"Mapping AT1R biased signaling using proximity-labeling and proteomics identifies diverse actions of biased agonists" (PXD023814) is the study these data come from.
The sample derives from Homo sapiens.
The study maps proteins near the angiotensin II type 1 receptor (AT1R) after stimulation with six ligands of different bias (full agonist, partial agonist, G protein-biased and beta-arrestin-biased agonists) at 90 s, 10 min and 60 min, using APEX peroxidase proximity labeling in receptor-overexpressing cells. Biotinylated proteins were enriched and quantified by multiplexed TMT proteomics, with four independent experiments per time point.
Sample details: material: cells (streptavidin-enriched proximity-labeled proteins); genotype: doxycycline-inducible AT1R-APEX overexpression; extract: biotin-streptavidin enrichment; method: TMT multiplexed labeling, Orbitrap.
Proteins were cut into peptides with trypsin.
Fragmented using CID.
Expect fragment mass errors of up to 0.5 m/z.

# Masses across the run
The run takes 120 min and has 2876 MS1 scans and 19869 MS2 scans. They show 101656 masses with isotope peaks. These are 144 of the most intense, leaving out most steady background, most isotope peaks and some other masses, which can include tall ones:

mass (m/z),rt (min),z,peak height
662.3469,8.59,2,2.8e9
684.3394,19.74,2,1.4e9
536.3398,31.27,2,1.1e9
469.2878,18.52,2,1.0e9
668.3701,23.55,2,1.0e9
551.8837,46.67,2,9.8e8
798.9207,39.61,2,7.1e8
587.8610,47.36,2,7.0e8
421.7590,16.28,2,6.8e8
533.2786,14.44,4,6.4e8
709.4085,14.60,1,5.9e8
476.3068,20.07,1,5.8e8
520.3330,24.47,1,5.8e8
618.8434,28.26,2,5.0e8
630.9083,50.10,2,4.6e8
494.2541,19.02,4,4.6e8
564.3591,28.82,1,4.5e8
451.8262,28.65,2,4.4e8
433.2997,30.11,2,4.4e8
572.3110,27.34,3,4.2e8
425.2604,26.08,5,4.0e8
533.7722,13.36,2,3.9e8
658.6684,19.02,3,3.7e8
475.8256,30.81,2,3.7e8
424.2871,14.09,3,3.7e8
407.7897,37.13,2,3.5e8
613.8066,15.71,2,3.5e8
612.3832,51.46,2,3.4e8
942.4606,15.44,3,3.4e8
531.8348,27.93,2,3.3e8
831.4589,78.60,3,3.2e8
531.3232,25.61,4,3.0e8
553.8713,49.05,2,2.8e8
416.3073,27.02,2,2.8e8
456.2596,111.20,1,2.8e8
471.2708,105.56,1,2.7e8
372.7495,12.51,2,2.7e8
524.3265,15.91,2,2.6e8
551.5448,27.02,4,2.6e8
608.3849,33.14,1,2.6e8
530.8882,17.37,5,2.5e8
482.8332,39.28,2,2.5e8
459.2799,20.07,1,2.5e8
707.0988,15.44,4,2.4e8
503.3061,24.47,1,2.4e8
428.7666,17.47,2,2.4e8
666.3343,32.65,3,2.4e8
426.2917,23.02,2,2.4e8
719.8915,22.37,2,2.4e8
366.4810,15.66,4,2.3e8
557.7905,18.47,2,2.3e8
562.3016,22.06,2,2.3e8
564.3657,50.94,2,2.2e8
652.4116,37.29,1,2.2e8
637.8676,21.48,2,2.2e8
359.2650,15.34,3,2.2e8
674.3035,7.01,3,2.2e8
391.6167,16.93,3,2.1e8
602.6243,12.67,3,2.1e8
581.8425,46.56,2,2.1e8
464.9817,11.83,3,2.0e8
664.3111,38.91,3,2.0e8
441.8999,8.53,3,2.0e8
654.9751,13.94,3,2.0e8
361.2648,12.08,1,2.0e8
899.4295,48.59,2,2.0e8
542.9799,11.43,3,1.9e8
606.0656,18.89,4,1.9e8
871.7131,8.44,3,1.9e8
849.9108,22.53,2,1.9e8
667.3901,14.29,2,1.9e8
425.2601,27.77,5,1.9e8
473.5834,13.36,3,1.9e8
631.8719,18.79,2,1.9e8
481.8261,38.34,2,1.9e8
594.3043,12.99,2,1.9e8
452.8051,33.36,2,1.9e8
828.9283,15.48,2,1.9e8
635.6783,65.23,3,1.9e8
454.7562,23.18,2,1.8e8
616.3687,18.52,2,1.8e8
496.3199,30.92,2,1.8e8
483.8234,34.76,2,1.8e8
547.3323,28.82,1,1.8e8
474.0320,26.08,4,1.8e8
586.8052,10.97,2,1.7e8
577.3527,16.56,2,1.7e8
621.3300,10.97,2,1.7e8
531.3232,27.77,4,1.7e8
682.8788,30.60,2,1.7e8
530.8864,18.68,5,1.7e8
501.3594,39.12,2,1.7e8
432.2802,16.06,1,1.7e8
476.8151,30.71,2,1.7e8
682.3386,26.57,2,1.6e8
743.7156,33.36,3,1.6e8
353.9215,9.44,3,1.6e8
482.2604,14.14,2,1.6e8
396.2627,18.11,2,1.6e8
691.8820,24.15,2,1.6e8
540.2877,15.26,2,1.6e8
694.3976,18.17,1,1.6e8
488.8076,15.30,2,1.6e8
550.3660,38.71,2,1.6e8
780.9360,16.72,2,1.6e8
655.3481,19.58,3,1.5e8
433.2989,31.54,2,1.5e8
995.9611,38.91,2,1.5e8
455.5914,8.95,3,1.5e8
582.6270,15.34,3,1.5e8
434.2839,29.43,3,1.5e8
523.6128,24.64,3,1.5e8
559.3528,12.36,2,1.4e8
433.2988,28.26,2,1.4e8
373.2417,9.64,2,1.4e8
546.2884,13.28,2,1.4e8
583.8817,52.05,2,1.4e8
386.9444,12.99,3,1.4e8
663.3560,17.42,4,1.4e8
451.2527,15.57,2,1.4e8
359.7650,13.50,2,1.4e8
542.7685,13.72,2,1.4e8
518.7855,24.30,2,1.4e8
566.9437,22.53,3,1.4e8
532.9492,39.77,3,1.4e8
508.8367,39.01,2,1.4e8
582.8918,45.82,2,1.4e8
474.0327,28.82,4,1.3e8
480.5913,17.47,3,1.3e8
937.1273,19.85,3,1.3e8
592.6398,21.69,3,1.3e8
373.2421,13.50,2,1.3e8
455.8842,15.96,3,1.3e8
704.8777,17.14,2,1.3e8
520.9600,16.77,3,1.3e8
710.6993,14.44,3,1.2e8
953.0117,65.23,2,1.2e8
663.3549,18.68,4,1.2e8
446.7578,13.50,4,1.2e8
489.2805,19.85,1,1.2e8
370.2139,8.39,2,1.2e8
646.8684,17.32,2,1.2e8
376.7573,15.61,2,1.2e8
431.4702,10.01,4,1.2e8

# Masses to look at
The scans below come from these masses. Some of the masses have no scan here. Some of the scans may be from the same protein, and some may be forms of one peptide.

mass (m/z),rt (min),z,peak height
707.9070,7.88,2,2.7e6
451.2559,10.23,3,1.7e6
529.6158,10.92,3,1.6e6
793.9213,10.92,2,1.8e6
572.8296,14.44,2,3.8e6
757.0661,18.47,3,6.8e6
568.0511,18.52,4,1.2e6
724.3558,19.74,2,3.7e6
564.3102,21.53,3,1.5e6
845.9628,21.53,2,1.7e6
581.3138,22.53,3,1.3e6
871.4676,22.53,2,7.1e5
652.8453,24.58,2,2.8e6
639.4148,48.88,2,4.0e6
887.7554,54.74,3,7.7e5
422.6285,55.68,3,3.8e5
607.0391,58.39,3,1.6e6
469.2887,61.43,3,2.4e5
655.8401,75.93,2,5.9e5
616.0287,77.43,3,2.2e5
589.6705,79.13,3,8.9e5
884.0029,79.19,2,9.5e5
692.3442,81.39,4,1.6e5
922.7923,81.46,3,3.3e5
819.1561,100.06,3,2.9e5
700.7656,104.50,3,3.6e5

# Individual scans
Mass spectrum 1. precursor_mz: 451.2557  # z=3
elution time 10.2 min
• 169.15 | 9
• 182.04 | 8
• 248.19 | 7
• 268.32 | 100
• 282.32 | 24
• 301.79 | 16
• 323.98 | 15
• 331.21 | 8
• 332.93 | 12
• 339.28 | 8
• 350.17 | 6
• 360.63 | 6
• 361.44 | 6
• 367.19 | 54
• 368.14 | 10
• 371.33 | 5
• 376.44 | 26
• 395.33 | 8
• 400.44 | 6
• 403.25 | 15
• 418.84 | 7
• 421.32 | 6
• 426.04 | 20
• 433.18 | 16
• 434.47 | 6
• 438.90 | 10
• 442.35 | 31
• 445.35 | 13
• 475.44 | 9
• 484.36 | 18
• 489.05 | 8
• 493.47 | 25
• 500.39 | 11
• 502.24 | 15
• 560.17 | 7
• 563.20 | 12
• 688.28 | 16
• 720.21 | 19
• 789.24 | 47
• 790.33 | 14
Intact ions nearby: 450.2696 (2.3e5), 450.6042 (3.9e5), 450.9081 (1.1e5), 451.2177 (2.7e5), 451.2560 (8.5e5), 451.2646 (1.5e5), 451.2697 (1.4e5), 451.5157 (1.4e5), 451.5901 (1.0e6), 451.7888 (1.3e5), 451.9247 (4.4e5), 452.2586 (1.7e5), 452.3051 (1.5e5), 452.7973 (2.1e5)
Annotated peaks: 367.19 [b1]; 789.24 [y7]; 493.47 [y9^2+]; 282.32 [b3^2+]; 426.04 [b6^2+]; 484.36 [y9-18^2+ or y4-18]; 688.28 [y6]; 403.25 [y3]; 502.24 [y4]; 790.33 [y7 M+1]; 332.93 [b4^2+]; 563.20 [b3]; 368.14 [b1 M+1]; 475.44 [b7^2+]; 339.28 [a1]; 395.33 [y7^2+]
Peptide: (+229.16)-HPVTGEVVER (99%)
Protein: Uncharacterized protein C6orf132 (C6orf132, Q5T0Z8)

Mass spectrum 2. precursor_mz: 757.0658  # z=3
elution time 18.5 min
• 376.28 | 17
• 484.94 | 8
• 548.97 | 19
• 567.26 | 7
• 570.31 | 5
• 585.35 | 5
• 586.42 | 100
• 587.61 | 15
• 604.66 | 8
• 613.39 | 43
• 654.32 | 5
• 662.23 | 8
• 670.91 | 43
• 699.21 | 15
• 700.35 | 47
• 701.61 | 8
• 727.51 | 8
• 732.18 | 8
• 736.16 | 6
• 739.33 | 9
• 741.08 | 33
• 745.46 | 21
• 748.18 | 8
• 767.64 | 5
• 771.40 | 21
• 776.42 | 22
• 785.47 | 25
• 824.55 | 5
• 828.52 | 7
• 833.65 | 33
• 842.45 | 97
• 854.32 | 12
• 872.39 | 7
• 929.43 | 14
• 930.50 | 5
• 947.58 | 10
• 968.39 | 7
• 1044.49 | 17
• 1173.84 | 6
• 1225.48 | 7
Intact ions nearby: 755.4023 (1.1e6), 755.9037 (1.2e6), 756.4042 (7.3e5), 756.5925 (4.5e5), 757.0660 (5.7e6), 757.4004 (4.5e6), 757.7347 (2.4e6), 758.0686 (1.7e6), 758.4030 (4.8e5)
Annotated peaks: 586.42 [y3]; 842.45 [b14^2+]; 700.35 [y4]; 670.91 [b10^2+]; 613.39 [b9^2+]; 785.47 [b13^2+]; 776.42 [b13-18^2+]; 771.40 [y5]; 548.97 [b8^2+]; 1044.49 [y8]; 376.28 [y1]; 699.21 [b11^2+]; 587.61 [y3 M+1]; 929.43 [y7]; 854.32 [b6]; 947.58 [b16^2+]; 484.94 [b7^2+]; 1225.48 [b9]; 968.39 [b7]; 567.26 [b3]; 872.39 [y6]; 930.50 [y7 M+1]; 654.32 [b4]
Peptide: (+229.16)-AEHSSINQEN(+0.98)GTANPIK(+229.16) (99%)
Protein: BMP-2-inducible protein kinase (BMP2K, Q9NSY1)

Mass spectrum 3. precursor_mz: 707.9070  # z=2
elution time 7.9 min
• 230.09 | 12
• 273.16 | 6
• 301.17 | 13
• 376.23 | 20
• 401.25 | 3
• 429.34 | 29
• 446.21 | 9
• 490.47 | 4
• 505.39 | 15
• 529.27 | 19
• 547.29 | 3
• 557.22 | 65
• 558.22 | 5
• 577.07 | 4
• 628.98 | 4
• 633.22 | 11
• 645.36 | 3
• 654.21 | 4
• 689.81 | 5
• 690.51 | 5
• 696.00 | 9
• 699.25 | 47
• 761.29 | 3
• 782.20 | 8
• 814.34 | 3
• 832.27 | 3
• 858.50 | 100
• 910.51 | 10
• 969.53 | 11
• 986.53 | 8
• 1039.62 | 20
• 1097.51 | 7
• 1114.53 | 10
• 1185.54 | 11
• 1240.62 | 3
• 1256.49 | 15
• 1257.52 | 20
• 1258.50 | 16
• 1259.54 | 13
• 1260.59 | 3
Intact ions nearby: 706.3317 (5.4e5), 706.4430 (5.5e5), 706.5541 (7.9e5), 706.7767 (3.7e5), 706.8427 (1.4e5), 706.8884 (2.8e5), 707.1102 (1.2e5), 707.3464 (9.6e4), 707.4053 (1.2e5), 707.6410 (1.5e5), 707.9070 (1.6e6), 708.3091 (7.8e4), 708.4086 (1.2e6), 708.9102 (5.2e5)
Annotated peaks: 858.50 [y5]; 557.22 [b3]; 699.25 [p-18^2+]; 429.34 [b2]; 376.23 [y1]; 1039.62 [b7]; 529.27 [a3]; 505.39 [y2]; 301.17 [b1]; 969.53 [y6-17]; 633.22 [y3]; 910.51 [b6]; 1114.53 [y7]; 782.20 [b5]; 986.53 [y6]; 1097.51 [y7-17]; 273.16 [a1]; 558.22 [b3 M+1]; 654.21 [b4]; 761.29 [y4]; 401.25 [a2]
Peptide: (+229.16)-AQQPQQEK(+229.16) (99%)
Protein: BMP-2-inducible protein kinase (BMP2K, Q9NSY1) (or a close relative)

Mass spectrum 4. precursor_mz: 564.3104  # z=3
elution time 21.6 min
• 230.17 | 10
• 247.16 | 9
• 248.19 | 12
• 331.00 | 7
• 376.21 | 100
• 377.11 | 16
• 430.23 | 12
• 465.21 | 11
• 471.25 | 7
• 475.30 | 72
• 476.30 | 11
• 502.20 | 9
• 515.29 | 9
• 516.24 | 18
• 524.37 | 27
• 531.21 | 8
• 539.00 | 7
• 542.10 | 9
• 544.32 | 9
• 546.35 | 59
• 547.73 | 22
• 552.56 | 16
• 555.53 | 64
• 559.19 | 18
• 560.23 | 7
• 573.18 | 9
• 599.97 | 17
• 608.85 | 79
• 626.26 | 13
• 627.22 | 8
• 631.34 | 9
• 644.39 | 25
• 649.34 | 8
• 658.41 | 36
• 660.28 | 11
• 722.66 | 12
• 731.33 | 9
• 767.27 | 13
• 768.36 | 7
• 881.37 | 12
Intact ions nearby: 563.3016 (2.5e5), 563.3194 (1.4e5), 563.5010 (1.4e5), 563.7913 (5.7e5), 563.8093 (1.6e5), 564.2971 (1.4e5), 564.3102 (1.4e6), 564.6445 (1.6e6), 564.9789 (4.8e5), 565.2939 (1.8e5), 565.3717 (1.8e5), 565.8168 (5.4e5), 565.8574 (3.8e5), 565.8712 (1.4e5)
Annotated peaks: 376.21 [y1]; 608.85 [b12^2+]; 475.30 [y2]; 546.35 [y3]; 658.41 [b13^2+]; 524.37 [y8^2+]; 644.39 [b6]; 516.24 [b10^2+]; 599.97 [b12-18^2+]; 377.11 [y1 M+1]; 626.26 [b6-18]; 430.23 [b4]; 476.30 [y2 M+1]; 660.28 [y4]; 230.17 [b2]; 631.34 [y10^2+]; 573.18 [b11^2+]; 515.29 [y8-18^2+]; 531.21 [b5]; 649.34 [b13-18^2+]
Peptide: TQTVTISDNANAVK(+229.16) (99%)
Protein: Protein 4.1 (EPB41, P11171)

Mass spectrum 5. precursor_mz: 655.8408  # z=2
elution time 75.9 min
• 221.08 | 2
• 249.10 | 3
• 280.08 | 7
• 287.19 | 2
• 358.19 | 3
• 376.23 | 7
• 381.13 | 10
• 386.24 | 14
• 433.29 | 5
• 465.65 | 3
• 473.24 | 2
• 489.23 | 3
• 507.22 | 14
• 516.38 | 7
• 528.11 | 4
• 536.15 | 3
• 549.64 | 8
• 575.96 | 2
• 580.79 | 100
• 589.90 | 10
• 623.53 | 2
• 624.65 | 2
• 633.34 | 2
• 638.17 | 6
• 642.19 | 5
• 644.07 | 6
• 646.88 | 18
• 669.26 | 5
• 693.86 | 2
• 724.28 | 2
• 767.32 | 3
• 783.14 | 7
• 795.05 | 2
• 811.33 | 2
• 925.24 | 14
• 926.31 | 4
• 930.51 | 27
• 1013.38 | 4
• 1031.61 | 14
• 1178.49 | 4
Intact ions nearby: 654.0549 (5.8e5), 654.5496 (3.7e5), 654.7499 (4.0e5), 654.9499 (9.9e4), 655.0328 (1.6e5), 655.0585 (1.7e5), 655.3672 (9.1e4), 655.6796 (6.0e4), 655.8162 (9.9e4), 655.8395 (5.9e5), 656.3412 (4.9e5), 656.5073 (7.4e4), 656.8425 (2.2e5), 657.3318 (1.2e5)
Annotated peaks: 930.51 [b6]; 646.88 [p-18^2+]; 386.24 [b2]; 1031.61 [b7]; 925.24 [y7]; 381.13 [y3]; 280.08 [y2]; 642.19 [y5]; 669.26 [b4]; 528.11 [y4]; 1013.38 [b7-18]; 1178.49 [b8]; 926.31 [y7 M+1]; 358.19 [a2]; 811.33 [y6-17]; 287.19 [b1]
Peptide: (+229.16)-GVPWNFTFN (99%)
Protein: Protein 4.1 (EPB41, P11171)

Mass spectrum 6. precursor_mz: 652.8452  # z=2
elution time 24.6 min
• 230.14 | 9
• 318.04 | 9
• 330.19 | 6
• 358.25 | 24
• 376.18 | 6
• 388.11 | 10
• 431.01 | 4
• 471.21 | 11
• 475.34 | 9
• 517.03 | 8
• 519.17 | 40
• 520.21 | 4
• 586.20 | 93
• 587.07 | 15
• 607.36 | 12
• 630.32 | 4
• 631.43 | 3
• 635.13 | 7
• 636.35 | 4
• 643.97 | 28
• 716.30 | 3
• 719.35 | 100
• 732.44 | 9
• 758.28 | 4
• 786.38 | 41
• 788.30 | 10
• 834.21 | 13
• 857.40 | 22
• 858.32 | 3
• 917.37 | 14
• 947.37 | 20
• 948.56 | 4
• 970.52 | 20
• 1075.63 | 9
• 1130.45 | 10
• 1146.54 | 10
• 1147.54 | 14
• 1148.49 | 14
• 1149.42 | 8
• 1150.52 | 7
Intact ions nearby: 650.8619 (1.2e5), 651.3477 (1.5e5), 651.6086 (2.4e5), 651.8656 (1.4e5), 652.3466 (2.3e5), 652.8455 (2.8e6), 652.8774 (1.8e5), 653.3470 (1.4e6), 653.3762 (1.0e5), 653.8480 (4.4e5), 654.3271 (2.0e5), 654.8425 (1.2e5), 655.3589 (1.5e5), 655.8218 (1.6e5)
Annotated peaks: 719.35 [y6]; 586.20 [b3]; 786.38 [b5]; 519.17 [y4]; 643.97 [p-18^2+]; 358.25 [b1]; 857.40 [b6]; 970.52 [b7]; 947.37 [y8]; 587.07 [b3 M+1]; 834.21 [y7]; 471.21 [b2]; 1130.45 [b8]; 318.04 [y2-17]; 330.19 [a1]; 431.01 [y3-17]; 630.32 [y5-18]; 758.28 [a5]; 948.56 [y8 M+1]; 520.21 [y4 M+1]; 858.32 [b6 M+1]
Peptide: (+229.16)-QLDAEALC(+57.02)R (99%)
Protein: High affinity cAMP-specific and IBMX-insensitive 3',5'-cyclic phosphodiesterase 8A (PDE8A, O60658)

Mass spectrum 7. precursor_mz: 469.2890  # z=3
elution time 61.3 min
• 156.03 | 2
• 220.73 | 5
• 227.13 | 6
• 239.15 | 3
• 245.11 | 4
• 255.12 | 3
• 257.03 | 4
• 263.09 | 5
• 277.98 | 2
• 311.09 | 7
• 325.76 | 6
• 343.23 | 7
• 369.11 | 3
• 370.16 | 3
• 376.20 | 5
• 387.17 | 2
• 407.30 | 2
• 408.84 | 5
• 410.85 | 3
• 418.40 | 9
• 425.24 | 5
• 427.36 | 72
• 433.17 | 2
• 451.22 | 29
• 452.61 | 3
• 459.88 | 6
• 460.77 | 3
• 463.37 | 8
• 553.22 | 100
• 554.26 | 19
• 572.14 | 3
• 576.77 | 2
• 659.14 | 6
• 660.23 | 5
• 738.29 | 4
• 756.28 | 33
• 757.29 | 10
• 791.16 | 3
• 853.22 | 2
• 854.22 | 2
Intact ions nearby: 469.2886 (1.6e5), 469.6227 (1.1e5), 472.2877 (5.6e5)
Annotated peaks: 553.22 [b3]; 427.36 [y7^2+]; 756.28 [y6]; 554.26 [b3 M+1]; 757.29 [y6 M+1]; 463.37 [p-18^3+]; 343.23 [b1]; 659.14 [y5]; 425.24 [y3]; 572.14 [y4]; 853.22 [y7]
Peptide: (+229.16)-LPLPPSFHIR (99%)
Protein: Uncharacterized protein C6orf132 (C6orf132, Q5T0Z8)

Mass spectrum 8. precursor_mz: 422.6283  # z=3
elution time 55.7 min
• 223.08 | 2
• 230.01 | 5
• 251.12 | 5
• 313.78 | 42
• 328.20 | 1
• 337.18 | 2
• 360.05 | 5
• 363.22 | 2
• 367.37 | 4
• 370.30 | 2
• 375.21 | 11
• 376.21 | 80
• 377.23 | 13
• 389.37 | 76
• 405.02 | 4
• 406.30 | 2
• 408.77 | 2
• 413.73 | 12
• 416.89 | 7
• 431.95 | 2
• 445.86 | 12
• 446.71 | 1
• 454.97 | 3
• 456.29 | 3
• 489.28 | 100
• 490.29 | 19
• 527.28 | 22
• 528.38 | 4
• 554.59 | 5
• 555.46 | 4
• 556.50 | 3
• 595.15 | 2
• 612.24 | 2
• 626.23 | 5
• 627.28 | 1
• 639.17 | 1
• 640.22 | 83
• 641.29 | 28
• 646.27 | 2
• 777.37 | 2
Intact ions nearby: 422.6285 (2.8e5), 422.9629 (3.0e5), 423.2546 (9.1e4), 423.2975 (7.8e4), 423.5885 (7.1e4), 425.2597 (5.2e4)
Annotated peaks: 489.28 [y2]; 376.21 [y1]; 389.37 [b5^2+]; 313.78 [y3^2+]; 527.28 [b3]; 490.29 [y2 M+1]; 377.23 [y1 M+1]; 445.86 [b6^2+]; 626.23 [y3]; 528.38 [b3 M+1]; 370.30 [y4^2+]; 627.28 [y3 M+1]
Peptide: (+229.16)-ALLIHLK(+229.16) (95%)
Protein: Otoferlin (OTOF, Q9HC10)

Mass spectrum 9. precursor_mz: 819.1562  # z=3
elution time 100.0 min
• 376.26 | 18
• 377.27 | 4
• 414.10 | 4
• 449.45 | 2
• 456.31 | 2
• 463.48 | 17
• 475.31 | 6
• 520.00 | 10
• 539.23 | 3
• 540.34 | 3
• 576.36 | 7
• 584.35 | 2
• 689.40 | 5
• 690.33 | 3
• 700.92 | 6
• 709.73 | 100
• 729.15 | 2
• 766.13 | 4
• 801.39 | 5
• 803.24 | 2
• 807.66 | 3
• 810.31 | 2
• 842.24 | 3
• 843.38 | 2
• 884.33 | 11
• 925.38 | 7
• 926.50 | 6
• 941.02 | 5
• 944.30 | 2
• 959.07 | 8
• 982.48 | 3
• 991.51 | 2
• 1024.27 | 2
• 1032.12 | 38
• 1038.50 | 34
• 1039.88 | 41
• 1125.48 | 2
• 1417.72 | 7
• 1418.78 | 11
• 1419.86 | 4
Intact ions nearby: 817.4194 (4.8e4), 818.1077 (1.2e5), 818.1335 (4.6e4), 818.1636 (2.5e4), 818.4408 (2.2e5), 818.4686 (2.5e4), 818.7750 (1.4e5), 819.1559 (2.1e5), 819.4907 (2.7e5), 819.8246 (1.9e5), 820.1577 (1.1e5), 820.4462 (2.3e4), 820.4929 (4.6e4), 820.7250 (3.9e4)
Annotated peaks: 709.73 [y10^2+]; 1038.50 [b7]; 376.26 [y1]; 463.48 [b6^2+]; 884.33 [b13^2+]; 520.00 [b7^2+]; 925.38 [b6]; 576.36 [y3]; 1417.72 [y10]; 475.31 [y2]; 689.40 [y4]; 766.13 [y11^2+]; 377.27 [y1 M+1]; 456.31 [b2]; 584.35 [b3]
Peptide: (+229.16)-LIQQNVIPPFC(+57.02)NLLTVK(+229.16) (99%)
Protein: Importin subunit alpha-3 (KPNA4, O00629)

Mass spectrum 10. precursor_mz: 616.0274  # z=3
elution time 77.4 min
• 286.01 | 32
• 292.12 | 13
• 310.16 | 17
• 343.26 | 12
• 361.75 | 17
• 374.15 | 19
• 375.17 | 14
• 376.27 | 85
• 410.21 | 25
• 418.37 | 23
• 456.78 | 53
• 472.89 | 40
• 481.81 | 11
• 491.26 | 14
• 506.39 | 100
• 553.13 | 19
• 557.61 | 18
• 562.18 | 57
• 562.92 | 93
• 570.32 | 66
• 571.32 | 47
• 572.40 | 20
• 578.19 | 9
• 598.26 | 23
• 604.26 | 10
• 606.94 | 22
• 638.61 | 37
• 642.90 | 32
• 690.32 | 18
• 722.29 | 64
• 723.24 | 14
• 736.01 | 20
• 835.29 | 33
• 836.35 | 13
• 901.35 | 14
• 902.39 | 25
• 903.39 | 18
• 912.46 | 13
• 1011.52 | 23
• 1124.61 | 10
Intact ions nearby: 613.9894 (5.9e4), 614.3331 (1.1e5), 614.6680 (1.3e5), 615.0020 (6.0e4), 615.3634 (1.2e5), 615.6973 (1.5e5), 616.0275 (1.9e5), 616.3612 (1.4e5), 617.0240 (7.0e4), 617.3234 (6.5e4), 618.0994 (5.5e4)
Annotated peaks: 506.39 [b8^2+]; 562.92 [b9^2+]; 376.27 [y1]; 722.29 [y3]; 562.18 [y2]; 456.78 [b7^2+]; 835.29 [y4]; 642.90 [b10^2+]; 1011.52 [b8]; 418.37 [y4^2+]; 736.01 [b11^2+]; 553.13 [b3]; 361.75 [y3^2+]; 723.24 [y3 M+1]; 836.35 [y4 M+1]; 912.46 [b7]; 343.26 [b1]; 1124.61 [b9]; 604.26 [y8^2+]
Peptide: (+229.16)-LPLSSNAVLC(+57.02)WK(+229.16) (99%)
Protein: Huntingtin-interacting protein 1 (HIP1, O00291)

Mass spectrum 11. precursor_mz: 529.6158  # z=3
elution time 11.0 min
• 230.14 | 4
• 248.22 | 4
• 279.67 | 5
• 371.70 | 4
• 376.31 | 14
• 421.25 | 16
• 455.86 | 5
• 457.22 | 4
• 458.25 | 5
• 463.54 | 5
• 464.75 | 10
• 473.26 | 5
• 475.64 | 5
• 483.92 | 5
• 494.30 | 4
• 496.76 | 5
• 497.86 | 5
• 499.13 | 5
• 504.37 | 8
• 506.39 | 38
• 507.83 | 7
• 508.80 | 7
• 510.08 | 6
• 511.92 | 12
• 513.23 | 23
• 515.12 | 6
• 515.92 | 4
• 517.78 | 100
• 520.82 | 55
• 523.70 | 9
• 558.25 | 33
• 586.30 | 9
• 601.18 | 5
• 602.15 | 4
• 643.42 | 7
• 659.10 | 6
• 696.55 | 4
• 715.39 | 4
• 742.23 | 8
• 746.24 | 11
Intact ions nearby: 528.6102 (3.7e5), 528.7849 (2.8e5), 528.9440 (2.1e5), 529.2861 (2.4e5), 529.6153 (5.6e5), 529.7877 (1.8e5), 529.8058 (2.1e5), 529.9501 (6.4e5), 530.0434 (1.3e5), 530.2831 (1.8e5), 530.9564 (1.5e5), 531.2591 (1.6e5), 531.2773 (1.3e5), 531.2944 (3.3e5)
Annotated peaks: 506.39 [b8-18^2+]; 558.25 [y5]; 421.25 [b6^2+]; 746.24 [y7]; 464.75 [b7^2+]; 586.30 [y11-18^2+]; 523.70 [p-18^3+]; 742.23 [b5]; 659.10 [y6]; 457.22 [a3]
Peptide: (+229.16)-PASQEVSTPSQAR (85%)
Protein: Uncharacterized protein C6orf132 (C6orf132, Q5T0Z8)

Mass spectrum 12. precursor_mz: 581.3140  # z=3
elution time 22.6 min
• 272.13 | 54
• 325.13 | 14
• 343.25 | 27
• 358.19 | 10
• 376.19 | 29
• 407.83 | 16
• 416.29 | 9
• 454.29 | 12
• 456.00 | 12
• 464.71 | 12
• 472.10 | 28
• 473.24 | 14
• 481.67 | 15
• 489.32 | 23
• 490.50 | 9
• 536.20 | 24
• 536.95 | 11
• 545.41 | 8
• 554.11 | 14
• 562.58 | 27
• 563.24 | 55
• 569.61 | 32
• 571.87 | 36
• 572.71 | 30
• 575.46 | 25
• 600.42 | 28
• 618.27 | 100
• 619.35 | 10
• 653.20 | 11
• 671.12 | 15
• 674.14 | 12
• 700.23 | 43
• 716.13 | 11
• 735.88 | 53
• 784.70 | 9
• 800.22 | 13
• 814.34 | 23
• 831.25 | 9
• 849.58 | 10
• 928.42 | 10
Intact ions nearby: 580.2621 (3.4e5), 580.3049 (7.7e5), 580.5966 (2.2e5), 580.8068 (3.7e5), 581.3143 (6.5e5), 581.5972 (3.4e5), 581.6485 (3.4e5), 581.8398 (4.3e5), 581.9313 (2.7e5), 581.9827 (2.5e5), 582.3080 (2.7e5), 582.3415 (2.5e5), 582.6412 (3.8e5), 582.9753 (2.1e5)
Annotated peaks: 618.27 [b4]; 272.13 [y2]; 735.88 [b12^2+]; 700.23 [b11^2+]; 571.87 [b9^2+]; 472.10 [y4]; 343.25 [y3]; 562.58 [y10^2+ or b9-18^2+]; 575.46 [p-18^3+]; 536.20 [b8^2+]; 814.34 [b6]; 671.12 [y6]; 325.13 [y3-18]; 800.22 [y7]; 464.71 [y8^2+]; 653.20 [y6-18]; 928.42 [y8]; 784.70 [b13^2+]
Peptide: (+229.16)-TSSIPVQEAQEAPR (99%)
Protein: Uncharacterized protein C6orf132 (C6orf132, Q5T0Z8)

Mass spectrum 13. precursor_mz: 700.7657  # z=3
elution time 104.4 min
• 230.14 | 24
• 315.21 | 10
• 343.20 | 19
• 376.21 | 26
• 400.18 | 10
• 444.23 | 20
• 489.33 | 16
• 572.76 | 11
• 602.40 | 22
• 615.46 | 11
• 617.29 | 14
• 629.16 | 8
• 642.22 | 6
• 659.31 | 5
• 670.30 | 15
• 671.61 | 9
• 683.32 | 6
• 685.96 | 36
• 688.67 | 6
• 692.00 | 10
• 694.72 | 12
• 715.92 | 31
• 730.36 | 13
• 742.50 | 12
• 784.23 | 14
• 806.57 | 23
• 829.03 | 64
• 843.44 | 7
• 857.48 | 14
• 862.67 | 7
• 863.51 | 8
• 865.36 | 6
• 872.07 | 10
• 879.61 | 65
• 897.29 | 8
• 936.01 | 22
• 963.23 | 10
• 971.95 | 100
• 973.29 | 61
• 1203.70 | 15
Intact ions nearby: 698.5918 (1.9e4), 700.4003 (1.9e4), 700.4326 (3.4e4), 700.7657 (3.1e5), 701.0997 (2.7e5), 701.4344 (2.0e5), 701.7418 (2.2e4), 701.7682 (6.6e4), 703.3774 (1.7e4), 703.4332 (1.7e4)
Annotated peaks: no ion series assigned
Peptide: none found

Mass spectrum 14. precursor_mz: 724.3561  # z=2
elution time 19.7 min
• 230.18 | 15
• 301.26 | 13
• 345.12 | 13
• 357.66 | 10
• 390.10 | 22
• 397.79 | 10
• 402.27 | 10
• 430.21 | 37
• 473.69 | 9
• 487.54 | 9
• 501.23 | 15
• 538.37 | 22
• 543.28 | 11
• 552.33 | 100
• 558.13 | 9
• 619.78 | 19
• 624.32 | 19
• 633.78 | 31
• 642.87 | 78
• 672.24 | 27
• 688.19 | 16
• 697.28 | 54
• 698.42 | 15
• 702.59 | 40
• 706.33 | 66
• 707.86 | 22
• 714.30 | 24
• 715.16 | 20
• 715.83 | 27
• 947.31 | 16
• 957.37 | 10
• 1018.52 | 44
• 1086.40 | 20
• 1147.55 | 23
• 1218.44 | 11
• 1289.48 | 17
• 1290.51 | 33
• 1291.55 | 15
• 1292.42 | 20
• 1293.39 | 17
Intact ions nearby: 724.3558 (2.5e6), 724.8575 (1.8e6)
Annotated peaks: 552.33 [b8^2+]; 697.28 [b5-17]; 1018.52 [y8]; 430.21 [b2]; 633.78 [b9^2+]; 714.30 [b5]; 1147.55 [y9]; 1086.40 [b8-17]; 947.31 [y7]; 698.42 [b5-17 M+1]; 501.23 [b3]; 345.12 [y2]; 301.26 [b1]; 402.27 [a2]; 957.37 [b7-17]; 357.66 [b5^2+]; 558.13 [b4]
Peptide: (+229.16)-AEAGRPYEYY (99%)
Protein: Ephrin-B1 (EFNB1, P98172)

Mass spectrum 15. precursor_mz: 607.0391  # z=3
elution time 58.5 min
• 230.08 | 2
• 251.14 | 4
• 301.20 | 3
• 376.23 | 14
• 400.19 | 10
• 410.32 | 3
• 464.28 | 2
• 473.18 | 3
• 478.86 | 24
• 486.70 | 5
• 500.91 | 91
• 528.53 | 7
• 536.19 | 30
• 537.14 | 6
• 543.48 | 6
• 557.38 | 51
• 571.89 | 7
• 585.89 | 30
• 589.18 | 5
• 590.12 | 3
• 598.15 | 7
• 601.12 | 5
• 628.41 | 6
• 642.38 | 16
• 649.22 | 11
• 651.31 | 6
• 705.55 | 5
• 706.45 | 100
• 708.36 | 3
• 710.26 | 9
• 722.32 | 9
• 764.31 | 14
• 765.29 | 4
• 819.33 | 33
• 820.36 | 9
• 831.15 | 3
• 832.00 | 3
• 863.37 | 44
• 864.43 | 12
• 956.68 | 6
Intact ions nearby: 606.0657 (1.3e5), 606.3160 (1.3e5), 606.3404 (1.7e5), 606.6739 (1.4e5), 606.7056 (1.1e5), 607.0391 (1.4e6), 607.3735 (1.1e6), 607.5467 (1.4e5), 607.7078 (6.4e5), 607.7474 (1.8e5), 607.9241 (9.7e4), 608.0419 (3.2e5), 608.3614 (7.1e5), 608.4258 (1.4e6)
Annotated peaks: 706.45 [y4]; 500.91 [b8^2+]; 557.38 [b9^2+]; 863.37 [b7]; 819.33 [y5]; 585.89 [b10^2+]; 536.19 [y2]; 478.86 [y6^2+]; 642.38 [b11^2+]; 764.31 [b6]; 376.23 [y1]; 864.43 [b7 M+1]; 649.22 [y3]; 400.19 [b2]; 722.32 [b12^2+]; 710.26 [y11^2+]; 820.36 [y5 M+1]; 528.53 [y7^2+]; 651.31 [b5]; 537.14 [y2 M+1]; 601.12 [p-18^3+]; 765.29 [b6 M+1]; 410.32 [y5^2+]; 301.20 [b1]
Peptide: (+229.16)-AVPPGLVHLGIC(+57.02)K(+229.16) (99%)
Protein: InaD-like protein (PATJ, Q8NI35)

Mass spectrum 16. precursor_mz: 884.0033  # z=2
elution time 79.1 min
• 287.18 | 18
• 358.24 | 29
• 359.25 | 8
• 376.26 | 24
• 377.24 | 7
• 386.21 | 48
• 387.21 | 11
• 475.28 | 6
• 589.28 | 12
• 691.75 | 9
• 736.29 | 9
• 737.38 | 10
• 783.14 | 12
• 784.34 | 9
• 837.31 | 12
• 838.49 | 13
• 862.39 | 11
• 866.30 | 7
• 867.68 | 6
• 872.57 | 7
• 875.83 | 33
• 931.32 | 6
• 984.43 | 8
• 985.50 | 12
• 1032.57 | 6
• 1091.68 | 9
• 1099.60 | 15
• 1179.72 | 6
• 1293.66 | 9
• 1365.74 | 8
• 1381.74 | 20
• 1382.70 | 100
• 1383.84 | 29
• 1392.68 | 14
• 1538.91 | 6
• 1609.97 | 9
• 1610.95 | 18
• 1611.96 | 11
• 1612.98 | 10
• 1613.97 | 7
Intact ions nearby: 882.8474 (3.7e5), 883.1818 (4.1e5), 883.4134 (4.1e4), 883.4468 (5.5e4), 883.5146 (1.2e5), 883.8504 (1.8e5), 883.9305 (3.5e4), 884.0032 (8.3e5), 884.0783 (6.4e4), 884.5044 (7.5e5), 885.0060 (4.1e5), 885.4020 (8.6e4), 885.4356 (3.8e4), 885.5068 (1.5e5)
Relative to scan 5, the neutral mass is about 456.33 Da heavier. Recurring here: scan 5's b1 and b2. Shifted by that mass: scan 5's y2 to 736.29 (y4 here), y3 to 837.31 (y5 here), y4 to 984.43 (y6 here), y7 to 1381.74 (y9 here).
Annotated peaks: 386.21 [b2]; 875.83 [p-17^2+]; 358.24 [a2 or y1-18]; 376.26 [y1]; 1381.74 [y9]; 287.18 [b1]; 837.31 [y5]; 589.28 [y3]; 387.21 [b2 M+1]; 691.75 [y9^2+]; 736.29 [y4]; 984.43 [y6]; 377.24 [y1 M+1]; 475.28 [y2]
Peptide: (+229.16)-GVPWNFTFNVK(+229.16) (99%)
Protein: Protein 4.1 (EPB41, P11171)

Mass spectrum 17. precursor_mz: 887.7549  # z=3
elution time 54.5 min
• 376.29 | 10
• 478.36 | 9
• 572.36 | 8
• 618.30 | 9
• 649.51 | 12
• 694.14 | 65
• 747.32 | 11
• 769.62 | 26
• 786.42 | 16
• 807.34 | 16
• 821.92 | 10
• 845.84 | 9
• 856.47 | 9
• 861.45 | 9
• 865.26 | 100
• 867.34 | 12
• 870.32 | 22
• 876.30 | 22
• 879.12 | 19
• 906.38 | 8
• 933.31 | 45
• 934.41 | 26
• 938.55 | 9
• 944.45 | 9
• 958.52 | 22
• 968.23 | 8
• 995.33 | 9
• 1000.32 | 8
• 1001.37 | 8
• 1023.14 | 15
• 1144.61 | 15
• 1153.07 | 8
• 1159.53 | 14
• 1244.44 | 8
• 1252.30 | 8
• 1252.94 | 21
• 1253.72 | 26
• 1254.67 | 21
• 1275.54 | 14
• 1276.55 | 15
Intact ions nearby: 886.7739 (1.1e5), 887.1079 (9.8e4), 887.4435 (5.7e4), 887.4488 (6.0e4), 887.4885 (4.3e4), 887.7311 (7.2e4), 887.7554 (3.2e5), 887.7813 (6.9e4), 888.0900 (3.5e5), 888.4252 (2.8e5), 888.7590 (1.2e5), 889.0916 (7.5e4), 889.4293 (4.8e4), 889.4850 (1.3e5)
Annotated peaks: no ion series assigned
Peptide: no confident match

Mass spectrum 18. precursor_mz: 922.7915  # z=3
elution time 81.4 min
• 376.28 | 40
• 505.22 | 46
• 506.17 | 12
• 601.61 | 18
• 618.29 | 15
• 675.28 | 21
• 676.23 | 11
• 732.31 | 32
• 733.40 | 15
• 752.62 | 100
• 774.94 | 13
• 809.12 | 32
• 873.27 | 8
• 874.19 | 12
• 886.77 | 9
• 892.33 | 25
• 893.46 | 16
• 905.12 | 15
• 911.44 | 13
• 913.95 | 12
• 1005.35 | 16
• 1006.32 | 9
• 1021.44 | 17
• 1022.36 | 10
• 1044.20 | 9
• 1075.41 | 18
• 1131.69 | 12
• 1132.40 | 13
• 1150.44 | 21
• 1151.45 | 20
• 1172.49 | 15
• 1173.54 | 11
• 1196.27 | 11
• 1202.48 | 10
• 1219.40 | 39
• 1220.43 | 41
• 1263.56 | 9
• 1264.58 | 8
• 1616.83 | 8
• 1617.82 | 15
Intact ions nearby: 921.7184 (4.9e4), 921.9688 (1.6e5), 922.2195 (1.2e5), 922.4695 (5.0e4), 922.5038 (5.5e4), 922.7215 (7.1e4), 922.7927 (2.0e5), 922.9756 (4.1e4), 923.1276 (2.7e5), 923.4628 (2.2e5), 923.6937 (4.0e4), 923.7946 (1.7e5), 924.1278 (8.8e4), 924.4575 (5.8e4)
Annotated peaks: 752.62 [b12^2+]; 505.22 [y2]; 376.28 [y1]; 1219.40 [b9]; 809.12 [b13^2+]; 732.31 [y5]; 892.33 [y6]; 675.28 [y4]; 1150.44 [y8]; 1075.41 [b18^2+]; 1021.44 [y7]; 1005.35 [b7]; 893.46 [y6 M+1]; 618.29 [y3]; 733.40 [y5 M+1]; 1132.40 [y8-18]; 506.17 [y2 M+1]; 1131.69 [b19^2+]; 1196.27 [b20^2+]; 1202.48 [b9-17]; 1022.36 [y7 M+1]; 1006.32 [b7 M+1]; 1263.56 [y9]; 873.27 [b14^2+]; 1264.58 [y9 M+1]; 1616.83 [b13]
Peptide: (+229.16)-MAEDEAETIGNLIEEC(+57.02)GGLEK(+229.16) (99%)
Protein: Importin subunit alpha-3 (KPNA4, O00629)

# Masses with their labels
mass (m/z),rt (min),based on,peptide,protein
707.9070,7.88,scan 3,(+229.16)-AQQPQQEK(+229.16),BMP2K (or a close relative)
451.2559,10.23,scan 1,(+229.16)-HPVTGEVVER,C6orf132
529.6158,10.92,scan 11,(+229.16)-PASQEVSTPSQAR,C6orf132
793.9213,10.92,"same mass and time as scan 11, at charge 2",(+229.16)-PASQEVSTPSQAR,C6orf132
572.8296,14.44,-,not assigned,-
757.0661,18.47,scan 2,(+229.16)-AEHSSINQEN(+0.98)GTANPIK(+229.16),BMP2K
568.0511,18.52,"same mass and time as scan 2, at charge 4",(+229.16)-AEHSSINQEN(+0.98)GTANPIK(+229.16),BMP2K
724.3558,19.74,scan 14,(+229.16)-AEAGRPYEYY,EFNB1
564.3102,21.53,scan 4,TQTVTISDNANAVK(+229.16),EPB41
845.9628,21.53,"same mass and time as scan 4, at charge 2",TQTVTISDNANAVK(+229.16),EPB41
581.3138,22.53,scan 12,(+229.16)-TSSIPVQEAQEAPR,C6orf132
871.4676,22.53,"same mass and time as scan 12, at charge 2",(+229.16)-TSSIPVQEAQEAPR,C6orf132
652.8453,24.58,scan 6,(+229.16)-QLDAEALC(+57.02)R,PDE8A
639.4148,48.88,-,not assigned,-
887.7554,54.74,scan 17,not assigned,-
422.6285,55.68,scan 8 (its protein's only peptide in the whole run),(+229.16)-ALLIHLK(+229.16),OTOF (rests on one peptide)
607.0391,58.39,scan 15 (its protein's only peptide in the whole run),(+229.16)-AVPPGLVHLGIC(+57.02)K(+229.16),PATJ (rests on one peptide)
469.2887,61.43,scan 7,(+229.16)-LPLPPSFHIR,C6orf132
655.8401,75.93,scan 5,(+229.16)-GVPWNFTFN,EPB41
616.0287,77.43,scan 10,(+229.16)-LPLSSNAVLC(+57.02)WK(+229.16),HIP1
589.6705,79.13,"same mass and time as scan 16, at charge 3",(+229.16)-GVPWNFTFNVK(+229.16),EPB41
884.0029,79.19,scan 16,(+229.16)-GVPWNFTFNVK(+229.16),EPB41
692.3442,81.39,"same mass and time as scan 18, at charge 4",(+229.16)-MAEDEAETIGNLIEEC(+57.02)GGLEK(+229.16),KPNA4
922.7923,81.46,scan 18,(+229.16)-MAEDEAETIGNLIEEC(+57.02)GGLEK(+229.16),KPNA4
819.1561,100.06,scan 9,(+229.16)-LIQQNVIPPFC(+57.02)NLLTVK(+229.16),KPNA4
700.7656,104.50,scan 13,not assigned,-

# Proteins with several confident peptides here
- Scans 1, 7, 11 and 12: 4 peptides of Uncharacterized protein C6orf132 (C6orf132, Q5T0Z8). These scans cover residues 312-325, 338-347, 720-732 and 826-835 of its 1188 residues.
- Scans 2 and 3: 2 peptides of BMP-2-inducible protein kinase (BMP2K, Q9NSY1). These scans cover residues 694-710 and 868-875 of its 1161 residues. 1 of the peptides could also come from a close relative.
- Scans 4, 5 and 16: 3 peptides of Protein 4.1 (EPB41, P11171). These scans cover residues 277-287 and 734-747 of its 864 residues.
- Scans 9 and 18: 2 peptides of Importin subunit alpha-3 (KPNA4, O00629). These scans cover residues 407-423 and 441-461 of its 521 residues.